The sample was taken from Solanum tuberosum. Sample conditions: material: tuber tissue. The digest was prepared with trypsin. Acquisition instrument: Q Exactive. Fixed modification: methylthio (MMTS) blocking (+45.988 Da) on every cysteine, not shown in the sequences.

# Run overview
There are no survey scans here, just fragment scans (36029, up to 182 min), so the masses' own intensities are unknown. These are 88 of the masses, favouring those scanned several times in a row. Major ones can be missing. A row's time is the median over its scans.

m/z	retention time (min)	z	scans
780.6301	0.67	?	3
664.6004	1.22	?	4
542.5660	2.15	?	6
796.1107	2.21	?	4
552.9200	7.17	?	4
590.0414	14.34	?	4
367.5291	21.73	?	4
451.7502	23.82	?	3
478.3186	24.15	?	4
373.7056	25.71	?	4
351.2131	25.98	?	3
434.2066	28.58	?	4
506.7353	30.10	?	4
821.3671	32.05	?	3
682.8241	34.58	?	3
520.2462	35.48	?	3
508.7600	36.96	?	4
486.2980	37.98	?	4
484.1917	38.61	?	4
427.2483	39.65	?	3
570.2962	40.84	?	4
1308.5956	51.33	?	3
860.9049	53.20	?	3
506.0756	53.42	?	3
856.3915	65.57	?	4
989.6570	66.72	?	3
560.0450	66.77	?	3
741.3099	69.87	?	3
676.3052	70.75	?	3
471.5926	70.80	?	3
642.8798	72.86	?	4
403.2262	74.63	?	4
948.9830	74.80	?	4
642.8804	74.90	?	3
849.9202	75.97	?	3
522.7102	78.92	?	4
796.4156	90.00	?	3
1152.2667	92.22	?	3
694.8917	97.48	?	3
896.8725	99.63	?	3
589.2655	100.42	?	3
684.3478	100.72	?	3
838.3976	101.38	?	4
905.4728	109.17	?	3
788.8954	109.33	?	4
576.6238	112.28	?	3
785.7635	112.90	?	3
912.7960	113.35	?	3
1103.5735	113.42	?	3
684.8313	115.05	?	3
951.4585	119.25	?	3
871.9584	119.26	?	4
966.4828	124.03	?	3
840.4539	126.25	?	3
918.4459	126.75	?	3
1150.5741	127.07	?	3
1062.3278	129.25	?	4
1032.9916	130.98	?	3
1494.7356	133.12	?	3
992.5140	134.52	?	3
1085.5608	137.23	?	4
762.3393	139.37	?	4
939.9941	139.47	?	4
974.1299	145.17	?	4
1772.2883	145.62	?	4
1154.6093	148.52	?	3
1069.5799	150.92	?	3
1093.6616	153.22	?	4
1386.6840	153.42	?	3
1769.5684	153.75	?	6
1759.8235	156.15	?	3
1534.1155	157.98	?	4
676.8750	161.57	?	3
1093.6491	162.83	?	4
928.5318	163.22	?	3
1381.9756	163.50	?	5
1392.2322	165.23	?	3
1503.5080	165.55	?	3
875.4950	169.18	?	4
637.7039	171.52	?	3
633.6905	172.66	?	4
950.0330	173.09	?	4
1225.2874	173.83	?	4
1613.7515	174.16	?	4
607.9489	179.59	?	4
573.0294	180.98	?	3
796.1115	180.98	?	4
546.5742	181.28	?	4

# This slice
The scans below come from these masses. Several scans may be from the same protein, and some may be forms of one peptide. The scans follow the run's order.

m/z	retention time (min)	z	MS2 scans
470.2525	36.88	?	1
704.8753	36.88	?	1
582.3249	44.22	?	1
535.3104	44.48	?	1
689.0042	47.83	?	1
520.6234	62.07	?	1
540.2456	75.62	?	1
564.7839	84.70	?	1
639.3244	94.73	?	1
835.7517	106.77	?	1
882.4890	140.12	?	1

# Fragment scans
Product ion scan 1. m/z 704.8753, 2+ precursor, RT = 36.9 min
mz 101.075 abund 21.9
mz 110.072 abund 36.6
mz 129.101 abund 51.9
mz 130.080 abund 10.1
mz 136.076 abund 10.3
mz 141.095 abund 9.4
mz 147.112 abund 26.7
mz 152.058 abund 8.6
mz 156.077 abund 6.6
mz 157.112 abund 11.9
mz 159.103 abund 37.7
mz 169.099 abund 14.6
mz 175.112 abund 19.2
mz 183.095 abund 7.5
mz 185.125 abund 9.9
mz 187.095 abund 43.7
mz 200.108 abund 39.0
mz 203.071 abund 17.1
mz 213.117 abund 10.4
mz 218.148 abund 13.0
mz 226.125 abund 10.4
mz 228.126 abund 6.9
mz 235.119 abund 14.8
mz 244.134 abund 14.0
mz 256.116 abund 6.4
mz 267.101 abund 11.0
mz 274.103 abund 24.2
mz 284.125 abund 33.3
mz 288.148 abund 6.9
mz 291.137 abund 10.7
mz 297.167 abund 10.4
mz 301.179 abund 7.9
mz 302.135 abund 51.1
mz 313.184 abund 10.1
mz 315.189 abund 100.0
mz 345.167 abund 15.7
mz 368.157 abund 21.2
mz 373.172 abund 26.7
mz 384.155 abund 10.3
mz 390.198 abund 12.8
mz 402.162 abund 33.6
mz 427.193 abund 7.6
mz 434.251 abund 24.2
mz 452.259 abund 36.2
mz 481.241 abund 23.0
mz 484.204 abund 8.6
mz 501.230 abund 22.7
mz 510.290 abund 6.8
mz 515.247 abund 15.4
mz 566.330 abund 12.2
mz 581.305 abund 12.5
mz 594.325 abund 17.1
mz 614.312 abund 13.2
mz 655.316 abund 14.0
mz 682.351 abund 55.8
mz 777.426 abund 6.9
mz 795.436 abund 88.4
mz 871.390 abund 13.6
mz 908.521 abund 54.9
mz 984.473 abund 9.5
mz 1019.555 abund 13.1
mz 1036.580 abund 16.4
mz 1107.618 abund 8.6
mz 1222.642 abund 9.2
Rank 1: VSDAQIITEHPAK
Assignment confidence: 99%
Fragment matches:
110.072 → imm(H)
129.101 → y1-H2O
147.112 → y1
169.099 → b2-H2O
218.148 → y2
235.119 → int HP
274.103 → int SDA
284.125 → b3-H2O
302.135 → b3
313.184 → int AQI
368.157 → int TEH
373.172 → b4
402.162 → int SDAQ
434.251 → y4-H2O
452.259 → y4
481.241 → int ITEH
484.204 → b5-NH3
501.230 → b5
581.305 → y5
614.312 → b6
682.351 → y6
777.426 → y7-H2O
795.436 → y7
908.521 → y8
1019.555 → y9-NH3
1036.580 → y9
1107.618 → y10
1222.642 → y11

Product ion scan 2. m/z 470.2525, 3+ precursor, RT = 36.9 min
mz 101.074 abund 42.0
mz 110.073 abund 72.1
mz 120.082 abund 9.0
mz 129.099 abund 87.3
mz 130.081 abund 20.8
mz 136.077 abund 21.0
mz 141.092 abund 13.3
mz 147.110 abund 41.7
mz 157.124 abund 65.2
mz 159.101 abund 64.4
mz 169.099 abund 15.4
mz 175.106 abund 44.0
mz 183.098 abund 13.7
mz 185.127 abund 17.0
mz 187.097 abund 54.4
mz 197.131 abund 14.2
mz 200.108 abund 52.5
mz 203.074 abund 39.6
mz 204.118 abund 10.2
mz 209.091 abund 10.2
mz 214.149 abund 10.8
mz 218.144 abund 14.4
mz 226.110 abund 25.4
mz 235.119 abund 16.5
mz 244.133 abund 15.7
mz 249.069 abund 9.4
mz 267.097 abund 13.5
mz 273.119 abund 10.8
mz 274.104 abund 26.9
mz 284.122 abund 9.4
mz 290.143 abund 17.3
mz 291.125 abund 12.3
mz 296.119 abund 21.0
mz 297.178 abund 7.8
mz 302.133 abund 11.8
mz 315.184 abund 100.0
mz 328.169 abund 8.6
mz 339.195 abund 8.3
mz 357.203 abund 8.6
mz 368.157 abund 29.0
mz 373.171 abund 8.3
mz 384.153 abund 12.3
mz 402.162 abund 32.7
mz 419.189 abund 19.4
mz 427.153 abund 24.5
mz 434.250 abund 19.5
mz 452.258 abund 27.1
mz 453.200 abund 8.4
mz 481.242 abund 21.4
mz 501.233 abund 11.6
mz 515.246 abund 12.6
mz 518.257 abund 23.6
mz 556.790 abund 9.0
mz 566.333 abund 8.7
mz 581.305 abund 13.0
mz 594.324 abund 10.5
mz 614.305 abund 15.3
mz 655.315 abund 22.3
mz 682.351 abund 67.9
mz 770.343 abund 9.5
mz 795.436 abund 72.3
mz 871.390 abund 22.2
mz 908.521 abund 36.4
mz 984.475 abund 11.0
The same neutral mass as scan 1, at another charge and at about the same time. The peaks in common include scan 1's b5, b6, y1, y4, y5, y6, y7 and y8.
Rank 1: VSDAQIITEHPAK
Assignment confidence: 99%
Fragment matches:
110.073 → imm(H)
147.110 → y1
169.099 → b2-H2O
274.104 → int SDA
284.122 → b3-H2O
302.133 → b3
368.157 → int TEH
373.171 → b4
402.162 → int SDAQ
434.250 → y4-H2O
452.258 → y4
481.242 → int ITEH
501.233 → b5
581.305 → y5
614.305 → b6
682.351 → y6
795.436 → y7
908.521 → y8

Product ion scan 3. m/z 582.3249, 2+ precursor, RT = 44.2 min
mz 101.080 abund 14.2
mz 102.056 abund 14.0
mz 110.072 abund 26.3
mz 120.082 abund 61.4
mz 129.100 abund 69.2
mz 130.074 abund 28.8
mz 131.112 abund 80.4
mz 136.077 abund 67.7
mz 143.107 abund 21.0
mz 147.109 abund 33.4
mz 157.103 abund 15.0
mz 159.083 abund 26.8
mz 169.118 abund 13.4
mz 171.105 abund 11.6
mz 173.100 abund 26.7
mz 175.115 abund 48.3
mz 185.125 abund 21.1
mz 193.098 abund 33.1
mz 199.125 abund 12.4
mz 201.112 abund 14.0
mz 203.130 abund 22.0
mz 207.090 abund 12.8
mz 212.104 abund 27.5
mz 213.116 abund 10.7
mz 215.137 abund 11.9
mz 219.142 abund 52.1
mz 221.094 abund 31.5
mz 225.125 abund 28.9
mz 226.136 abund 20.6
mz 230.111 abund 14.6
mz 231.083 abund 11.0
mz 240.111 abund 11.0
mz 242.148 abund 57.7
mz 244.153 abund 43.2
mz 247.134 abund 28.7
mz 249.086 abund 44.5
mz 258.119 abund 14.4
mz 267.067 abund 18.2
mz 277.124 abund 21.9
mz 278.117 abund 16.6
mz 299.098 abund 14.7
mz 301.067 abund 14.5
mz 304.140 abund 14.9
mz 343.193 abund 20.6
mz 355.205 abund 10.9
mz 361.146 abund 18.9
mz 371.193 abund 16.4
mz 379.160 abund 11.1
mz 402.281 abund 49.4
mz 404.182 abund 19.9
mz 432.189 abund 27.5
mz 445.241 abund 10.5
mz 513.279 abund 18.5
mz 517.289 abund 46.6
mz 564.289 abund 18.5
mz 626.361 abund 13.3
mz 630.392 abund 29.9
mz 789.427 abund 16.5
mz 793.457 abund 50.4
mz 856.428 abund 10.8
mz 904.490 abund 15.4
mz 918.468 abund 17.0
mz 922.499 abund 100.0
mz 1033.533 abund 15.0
Rank 1: LQEYLDKVR
Assignment confidence: 98%
Fragment matches:
102.056 → imm(E)
136.077 → imm(Y)
225.125 → b2-NH3
242.148 → b2
343.193 → a3
371.193 → b3
402.281 → y3
630.392 → y5
793.457 → y6
904.490 → y7-H2O
922.499 → y7
1033.533 → y8-NH3

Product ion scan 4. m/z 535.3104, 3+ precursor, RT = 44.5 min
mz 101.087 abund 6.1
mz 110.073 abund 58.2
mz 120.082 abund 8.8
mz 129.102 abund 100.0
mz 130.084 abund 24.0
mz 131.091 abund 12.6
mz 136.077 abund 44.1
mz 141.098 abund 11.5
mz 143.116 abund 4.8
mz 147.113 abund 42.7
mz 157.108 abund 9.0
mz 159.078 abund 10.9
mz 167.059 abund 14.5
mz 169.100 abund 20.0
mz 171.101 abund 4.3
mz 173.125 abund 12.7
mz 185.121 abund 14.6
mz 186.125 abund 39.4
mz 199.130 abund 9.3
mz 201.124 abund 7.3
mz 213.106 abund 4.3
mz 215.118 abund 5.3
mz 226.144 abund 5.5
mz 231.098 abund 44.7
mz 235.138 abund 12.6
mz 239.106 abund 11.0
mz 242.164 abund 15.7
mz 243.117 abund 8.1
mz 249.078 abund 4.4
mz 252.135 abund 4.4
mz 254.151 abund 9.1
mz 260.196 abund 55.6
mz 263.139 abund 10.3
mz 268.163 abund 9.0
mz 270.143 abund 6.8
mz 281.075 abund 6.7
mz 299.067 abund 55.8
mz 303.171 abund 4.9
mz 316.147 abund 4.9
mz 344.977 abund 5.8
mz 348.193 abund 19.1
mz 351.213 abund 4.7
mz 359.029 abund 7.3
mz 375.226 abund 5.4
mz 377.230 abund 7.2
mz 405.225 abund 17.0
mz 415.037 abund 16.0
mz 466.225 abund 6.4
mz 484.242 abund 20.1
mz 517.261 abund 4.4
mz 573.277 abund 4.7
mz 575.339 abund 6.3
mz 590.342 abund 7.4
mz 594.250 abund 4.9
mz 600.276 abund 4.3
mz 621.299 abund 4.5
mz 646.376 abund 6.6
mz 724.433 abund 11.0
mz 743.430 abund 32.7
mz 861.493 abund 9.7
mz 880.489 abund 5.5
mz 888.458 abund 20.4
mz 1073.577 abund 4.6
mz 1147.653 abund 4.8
Rank 1: ASLGKPAVHPATVDLK
Assignment confidence: 99%
Fragment matches:
110.073 → imm(H)
129.102 → y1-H2O
130.084 → y1-NH3
147.113 → y1
159.078 → b2
252.135 → int PAT-H2O
254.151 → b3-H2O
260.196 → y2
268.163 → int PAV
270.143 → int PAT
375.226 → y3
405.225 → int PAVH
484.242 → int PATVD
575.339 → y5
646.376 → y6
724.433 → b8
743.430 → y7
861.493 → b9
880.489 → y8
1147.653 → y11

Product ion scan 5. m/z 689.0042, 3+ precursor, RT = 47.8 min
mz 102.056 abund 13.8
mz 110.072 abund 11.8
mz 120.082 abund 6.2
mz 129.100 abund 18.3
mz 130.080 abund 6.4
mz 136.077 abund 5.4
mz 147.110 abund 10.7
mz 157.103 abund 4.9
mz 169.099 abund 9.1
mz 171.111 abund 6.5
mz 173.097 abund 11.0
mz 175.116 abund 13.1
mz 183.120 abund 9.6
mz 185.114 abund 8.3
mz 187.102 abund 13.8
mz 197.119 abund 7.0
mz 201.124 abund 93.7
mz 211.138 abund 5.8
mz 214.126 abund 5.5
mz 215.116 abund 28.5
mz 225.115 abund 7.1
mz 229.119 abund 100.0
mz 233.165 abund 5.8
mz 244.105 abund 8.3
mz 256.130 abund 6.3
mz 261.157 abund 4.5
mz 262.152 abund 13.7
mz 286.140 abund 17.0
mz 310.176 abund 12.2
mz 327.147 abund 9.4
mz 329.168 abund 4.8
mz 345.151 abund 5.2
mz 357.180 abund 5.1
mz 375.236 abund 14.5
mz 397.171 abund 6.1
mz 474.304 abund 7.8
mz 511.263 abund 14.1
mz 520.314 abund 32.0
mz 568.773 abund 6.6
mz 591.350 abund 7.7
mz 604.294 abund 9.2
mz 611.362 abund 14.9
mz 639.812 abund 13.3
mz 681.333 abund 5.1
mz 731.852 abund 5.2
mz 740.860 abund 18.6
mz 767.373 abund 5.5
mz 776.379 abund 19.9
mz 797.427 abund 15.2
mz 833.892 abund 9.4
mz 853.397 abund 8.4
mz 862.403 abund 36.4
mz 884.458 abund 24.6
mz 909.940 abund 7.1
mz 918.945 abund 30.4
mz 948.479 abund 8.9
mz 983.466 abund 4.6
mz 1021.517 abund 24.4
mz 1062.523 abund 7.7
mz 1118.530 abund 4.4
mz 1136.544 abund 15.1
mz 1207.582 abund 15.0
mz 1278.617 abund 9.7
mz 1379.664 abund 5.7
Rank 1: VELGDATTAADHSGEHVISR
Assignment confidence: 99%
Fragment matches:
102.056 → imm(E)
110.072 → imm(H)
171.111 → int LG
175.116 → y1
201.124 → a2
229.119 → b2
262.152 → y2
286.140 → int LGD
375.236 → y3
474.304 → y4
511.263 → y9(2+)
568.773 → y10(2+)
604.294 → y11(2+)
611.362 → y5
639.812 → y12(2+)
681.333 → y13-H2O(2+)
731.852 → y14-H2O(2+)
740.860 → y14(2+)
767.373 → y15-H2O(2+)
776.379 → y15(2+)
797.427 → y7
833.892 → y16(2+)
853.397 → y17-H2O(2+)
862.403 → y17(2+)
884.458 → y8
909.940 → y18-H2O(2+)
918.945 → y18(2+)
983.466 → y19(2+)
1021.517 → y9
1118.530 → y10-H2O
1136.544 → y10
1207.582 → y11
1278.617 → y12
1379.664 → y13
Likely also present: VDVNGDNAAPLYK, charge 2, m/z 688.35; its peaks: y2 310.176, y4 520.314, y5 591.350, y9 948.479, y10 1062.523

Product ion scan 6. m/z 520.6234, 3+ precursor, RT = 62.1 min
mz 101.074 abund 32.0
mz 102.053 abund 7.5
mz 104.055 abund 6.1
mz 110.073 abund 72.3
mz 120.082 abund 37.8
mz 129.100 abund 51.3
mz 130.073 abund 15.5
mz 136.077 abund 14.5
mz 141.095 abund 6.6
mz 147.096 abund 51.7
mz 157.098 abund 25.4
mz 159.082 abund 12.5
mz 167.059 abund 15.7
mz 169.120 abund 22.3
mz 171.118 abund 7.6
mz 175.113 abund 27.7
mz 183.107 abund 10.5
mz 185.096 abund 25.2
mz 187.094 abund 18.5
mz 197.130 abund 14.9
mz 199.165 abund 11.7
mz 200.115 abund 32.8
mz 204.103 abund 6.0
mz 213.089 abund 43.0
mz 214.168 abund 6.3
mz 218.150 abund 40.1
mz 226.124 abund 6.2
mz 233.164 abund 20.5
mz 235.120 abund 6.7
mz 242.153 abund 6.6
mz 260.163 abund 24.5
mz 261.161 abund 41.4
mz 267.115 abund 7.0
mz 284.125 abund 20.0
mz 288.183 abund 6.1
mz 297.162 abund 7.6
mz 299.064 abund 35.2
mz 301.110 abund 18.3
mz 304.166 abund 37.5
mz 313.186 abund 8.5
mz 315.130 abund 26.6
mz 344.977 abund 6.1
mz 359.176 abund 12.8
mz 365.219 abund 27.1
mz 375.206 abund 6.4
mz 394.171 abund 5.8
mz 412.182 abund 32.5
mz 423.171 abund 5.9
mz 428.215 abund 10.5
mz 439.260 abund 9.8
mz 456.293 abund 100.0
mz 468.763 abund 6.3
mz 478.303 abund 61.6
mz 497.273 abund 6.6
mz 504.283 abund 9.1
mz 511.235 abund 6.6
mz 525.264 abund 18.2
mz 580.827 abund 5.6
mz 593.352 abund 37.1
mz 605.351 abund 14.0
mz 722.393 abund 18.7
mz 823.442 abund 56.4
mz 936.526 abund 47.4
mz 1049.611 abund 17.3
Rank 1: VPDAQIITEHPAIR
Assignment confidence: 99%
Fragment matches:
110.073 → imm(H)
197.130 → b2
284.125 → int PDA
313.186 → int AQI
315.130 → int DAQ
412.182 → int PDAQ
428.215 → int DAQI
456.293 → y4
468.763 → y8(2+)
525.264 → int PDAQI
580.827 → y10-NH3(2+)
593.352 → y5
722.393 → y6
823.442 → y7
936.526 → y8
1049.611 → y9

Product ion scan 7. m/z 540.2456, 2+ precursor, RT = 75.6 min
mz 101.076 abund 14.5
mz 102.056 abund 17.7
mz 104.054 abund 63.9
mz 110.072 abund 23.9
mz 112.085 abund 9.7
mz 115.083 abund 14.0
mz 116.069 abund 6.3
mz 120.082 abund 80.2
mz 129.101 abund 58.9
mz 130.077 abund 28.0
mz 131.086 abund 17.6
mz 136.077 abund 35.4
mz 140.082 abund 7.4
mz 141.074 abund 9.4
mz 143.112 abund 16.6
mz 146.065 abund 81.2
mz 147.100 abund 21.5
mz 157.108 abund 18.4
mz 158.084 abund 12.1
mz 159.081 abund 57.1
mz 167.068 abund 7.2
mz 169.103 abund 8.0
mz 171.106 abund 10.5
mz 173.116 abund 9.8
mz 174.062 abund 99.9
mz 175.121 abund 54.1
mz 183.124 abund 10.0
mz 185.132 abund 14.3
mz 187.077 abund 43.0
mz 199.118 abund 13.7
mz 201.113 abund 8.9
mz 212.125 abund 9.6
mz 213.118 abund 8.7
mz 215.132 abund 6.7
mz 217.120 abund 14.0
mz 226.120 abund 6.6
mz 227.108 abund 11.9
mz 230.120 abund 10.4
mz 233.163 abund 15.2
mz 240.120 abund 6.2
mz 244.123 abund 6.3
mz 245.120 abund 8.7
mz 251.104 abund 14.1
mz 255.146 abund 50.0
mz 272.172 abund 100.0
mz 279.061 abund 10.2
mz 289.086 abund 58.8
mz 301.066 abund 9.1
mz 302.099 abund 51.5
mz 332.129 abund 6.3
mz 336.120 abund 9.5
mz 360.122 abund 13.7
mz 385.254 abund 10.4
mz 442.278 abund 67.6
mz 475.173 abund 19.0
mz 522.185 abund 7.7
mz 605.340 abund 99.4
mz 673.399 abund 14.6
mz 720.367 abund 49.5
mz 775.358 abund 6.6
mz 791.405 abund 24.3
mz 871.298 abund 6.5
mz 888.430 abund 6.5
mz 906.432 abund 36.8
Rank 1: [+42.0106]-MDADYGIPR
Assignment confidence: 99%
Fragment matches:
104.054 → imm(M)
136.077 → imm(Y)
146.065 → a1
157.108 → y1-H2O
175.121 → y1
255.146 → y2-NH3
272.172 → y2
289.086 → b2
302.099 → int DAD
332.129 → a3
336.120 → int DYG
360.122 → b3
385.254 → y3
442.278 → y4
605.340 → y5
720.367 → y6
791.405 → y7
888.430 → y8-H2O
906.432 → y8

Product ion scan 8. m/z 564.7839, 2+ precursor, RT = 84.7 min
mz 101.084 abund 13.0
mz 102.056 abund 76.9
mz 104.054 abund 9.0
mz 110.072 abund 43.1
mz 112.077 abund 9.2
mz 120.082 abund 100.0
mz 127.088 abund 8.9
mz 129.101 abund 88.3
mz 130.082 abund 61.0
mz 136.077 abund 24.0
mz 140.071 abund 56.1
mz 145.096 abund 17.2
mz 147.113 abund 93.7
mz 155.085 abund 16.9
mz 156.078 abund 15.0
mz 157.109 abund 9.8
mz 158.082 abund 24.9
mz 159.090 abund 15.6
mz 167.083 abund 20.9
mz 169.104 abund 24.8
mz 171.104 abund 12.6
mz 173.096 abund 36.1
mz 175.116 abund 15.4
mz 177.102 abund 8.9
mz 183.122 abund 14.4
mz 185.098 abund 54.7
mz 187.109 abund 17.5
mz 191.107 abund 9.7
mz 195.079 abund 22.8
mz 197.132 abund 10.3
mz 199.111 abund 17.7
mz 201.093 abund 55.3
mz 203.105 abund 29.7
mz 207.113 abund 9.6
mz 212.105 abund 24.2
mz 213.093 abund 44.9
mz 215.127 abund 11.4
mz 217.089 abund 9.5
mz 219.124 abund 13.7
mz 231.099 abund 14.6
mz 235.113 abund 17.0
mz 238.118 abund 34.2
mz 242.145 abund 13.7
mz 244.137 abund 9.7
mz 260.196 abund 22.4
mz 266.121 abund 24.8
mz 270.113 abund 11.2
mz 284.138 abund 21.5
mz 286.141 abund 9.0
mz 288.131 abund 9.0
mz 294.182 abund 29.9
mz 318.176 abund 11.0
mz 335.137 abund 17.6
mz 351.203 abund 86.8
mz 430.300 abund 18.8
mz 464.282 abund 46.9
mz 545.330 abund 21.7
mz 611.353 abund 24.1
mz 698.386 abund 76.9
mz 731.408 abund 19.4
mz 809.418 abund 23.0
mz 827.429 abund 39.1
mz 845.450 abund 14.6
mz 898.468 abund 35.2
Rank 1: ETAESFLGFK
Assignment confidence: 99%
Fragment matches:
102.056 → a1
120.082 → imm(F)
129.101 → y1-H2O
147.113 → y1
203.105 → a2
231.099 → b2
294.182 → y2
351.203 → y3
464.282 → y4
611.353 → y5
698.386 → y6
809.418 → y7-H2O
827.429 → y7
898.468 → y8

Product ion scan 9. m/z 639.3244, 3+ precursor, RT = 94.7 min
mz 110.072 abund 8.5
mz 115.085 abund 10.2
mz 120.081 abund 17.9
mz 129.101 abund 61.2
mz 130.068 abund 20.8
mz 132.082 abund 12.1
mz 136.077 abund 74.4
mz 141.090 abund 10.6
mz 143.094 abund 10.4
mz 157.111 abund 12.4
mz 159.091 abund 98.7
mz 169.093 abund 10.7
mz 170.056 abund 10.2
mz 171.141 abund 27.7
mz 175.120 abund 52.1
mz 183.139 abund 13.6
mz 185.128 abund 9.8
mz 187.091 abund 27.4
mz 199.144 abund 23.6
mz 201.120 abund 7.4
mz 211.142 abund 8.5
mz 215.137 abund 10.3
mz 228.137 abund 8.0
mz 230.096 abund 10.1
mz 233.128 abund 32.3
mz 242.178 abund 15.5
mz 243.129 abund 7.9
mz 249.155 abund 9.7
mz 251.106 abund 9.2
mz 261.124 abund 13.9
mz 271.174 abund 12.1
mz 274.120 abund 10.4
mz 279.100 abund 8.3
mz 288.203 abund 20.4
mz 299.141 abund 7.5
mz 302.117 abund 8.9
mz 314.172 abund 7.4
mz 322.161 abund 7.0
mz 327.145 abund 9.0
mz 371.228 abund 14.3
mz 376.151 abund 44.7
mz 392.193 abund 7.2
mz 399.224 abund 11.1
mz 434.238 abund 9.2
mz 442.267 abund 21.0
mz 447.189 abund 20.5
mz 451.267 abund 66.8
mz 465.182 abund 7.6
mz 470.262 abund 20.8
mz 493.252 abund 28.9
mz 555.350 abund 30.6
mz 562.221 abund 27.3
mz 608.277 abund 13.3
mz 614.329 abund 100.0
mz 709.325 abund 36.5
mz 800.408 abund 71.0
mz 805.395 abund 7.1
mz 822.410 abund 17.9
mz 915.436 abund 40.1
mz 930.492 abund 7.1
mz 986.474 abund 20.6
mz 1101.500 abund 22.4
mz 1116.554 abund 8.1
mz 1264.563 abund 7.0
Rank 1: LKELAPYDADWYYIR
Assignment confidence: 98%
Fragment matches:
136.077 → imm(Y)
159.091 → imm(W)
175.120 → y1
185.128 → int LA
233.128 → int PY-CO
261.124 → int PY
271.174 → y2-NH3
288.203 → y2
314.172 → int ELA
371.228 → b3
376.151 → int PYD
392.193 → y5-NH3(2+)
434.238 → y3-NH3
442.267 → int KELA
447.189 → int APYD
451.267 → y3
555.350 → b5
614.329 → y4
800.408 → y5
915.436 → y6
930.492 → b8
986.474 → y7
1101.500 → y8
1116.554 → b10
1264.563 → y9

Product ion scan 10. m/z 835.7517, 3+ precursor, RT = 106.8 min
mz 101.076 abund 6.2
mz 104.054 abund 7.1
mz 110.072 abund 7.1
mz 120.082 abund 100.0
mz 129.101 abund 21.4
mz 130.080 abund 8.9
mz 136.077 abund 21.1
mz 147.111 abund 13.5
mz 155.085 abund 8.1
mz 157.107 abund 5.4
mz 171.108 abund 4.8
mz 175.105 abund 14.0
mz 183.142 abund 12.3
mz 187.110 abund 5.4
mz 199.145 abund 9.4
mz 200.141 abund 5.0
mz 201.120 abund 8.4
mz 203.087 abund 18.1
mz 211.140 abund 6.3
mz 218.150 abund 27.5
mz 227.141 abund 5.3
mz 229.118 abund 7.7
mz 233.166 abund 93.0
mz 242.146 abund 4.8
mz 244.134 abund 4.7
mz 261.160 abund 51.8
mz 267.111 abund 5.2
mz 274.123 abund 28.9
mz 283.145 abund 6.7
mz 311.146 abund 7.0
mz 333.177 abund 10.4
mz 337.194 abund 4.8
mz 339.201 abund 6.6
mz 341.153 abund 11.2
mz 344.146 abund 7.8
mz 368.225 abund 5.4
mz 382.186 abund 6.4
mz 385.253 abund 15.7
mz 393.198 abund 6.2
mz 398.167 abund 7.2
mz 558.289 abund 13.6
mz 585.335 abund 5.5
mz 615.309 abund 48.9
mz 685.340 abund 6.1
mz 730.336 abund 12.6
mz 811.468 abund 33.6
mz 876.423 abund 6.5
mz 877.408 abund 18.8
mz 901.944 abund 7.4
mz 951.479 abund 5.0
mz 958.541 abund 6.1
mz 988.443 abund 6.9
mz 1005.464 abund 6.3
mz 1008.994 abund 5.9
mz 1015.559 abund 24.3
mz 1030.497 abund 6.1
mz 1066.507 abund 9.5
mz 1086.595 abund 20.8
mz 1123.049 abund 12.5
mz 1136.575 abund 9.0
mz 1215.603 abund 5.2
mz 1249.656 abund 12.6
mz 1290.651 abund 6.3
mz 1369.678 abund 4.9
Rank 1: FLLDDVYRNPGPLQFDGPGADAK
Assignment confidence: 99%
Fragment matches:
120.082 → imm(F)
129.101 → y1-H2O
136.077 → imm(Y)
147.111 → y1
200.141 → y2-H2O
218.150 → y2
229.118 → int LD
233.166 → a2
261.160 → b2
333.177 → y3
339.201 → int PLQ
344.146 → int LDD
558.289 → y6
615.309 → y7
685.340 → y14(2+)
730.336 → y8
877.408 → y9
901.944 → y17(2+)
951.479 → y18(2+)
988.443 → y10-NH3
1005.464 → y10
1008.994 → y19(2+)
1066.507 → y20(2+)
1123.049 → y21(2+)
1136.575 → b9
1215.603 → y12
1290.651 → b11
1369.678 → y14

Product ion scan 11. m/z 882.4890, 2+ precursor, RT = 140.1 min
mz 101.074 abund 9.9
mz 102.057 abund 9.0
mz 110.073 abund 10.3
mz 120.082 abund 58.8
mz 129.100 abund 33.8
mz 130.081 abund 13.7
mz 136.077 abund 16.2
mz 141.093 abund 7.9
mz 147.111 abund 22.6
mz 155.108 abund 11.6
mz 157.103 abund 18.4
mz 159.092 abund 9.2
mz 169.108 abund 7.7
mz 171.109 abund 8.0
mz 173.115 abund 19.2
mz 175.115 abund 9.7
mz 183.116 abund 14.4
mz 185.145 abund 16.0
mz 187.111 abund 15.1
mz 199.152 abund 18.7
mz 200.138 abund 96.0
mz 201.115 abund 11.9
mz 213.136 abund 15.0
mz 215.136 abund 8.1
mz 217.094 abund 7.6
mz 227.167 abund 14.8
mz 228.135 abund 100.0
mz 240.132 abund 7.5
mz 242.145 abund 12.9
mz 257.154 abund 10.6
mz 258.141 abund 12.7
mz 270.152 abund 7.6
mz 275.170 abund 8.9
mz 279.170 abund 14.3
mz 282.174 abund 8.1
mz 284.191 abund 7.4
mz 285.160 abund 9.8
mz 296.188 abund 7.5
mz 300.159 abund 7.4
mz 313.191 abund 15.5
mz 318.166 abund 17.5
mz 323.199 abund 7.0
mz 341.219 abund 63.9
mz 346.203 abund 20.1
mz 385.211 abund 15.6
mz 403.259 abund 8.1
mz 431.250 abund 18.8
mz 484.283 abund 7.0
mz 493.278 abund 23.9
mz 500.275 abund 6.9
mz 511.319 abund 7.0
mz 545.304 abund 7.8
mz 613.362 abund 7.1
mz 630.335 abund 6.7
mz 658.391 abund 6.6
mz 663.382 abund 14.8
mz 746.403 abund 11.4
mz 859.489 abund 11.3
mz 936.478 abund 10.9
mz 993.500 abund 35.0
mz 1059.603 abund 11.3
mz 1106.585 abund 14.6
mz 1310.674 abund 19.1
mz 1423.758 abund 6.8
Rank 1: NILLGFLGGSEGLFAQK
Assignment confidence: 99%
Fragment matches:
120.082 → imm(F)
147.111 → y1
200.138 → a2
228.135 → b2
258.141 → y2-NH3
275.170 → y2
341.219 → b3
493.278 → y4
511.319 → b5
658.391 → b6
663.382 → y6
936.478 → y9
993.500 → y10
1106.585 → y11
1310.674 → y13
1423.758 → y14

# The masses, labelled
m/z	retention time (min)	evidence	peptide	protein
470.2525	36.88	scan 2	VSDAQIITEHPAK	a variant or close relative of PFP-ALPHA
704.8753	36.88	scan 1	VSDAQIITEHPAK	a variant or close relative of PFP-ALPHA
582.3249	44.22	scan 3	LQEYLDKVR	PFP-ALPHA
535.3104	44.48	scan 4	ASLGKPAVHPATVDLK	a variant or close relative of PFP-ALPHA
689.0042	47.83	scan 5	VELGDATTAADHSGEHVISR	a variant or close relative of PFP-ALPHA
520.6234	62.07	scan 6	VPDAQIITEHPAIR	PFP-ALPHA
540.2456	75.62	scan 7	[+42.0106]-MDADYGIPR	PFP-ALPHA
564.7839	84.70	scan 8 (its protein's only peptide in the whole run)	ETAESFLGFK	Heat shock 70 kDa protein (A0ABQ7U6R0) (rests on one peptide)
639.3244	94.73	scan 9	LKELAPYDADWYYIR	40S ribosomal protein S19 (A0ABQ7VYB0)
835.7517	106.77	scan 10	FLLDDVYRNPGPLQFDGPGADAK	PFP-ALPHA
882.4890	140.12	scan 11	NILLGFLGGSEGLFAQK	PFP-ALPHA

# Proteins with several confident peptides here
- Scans 1, 2, 3, 4, 5, 6, 7, 10 and 11: 8 peptides of Pyrophosphate--fructose 6-phosphate 1-phosphotransferase subunit alpha (PFP-ALPHA, P21342) or of its close relatives.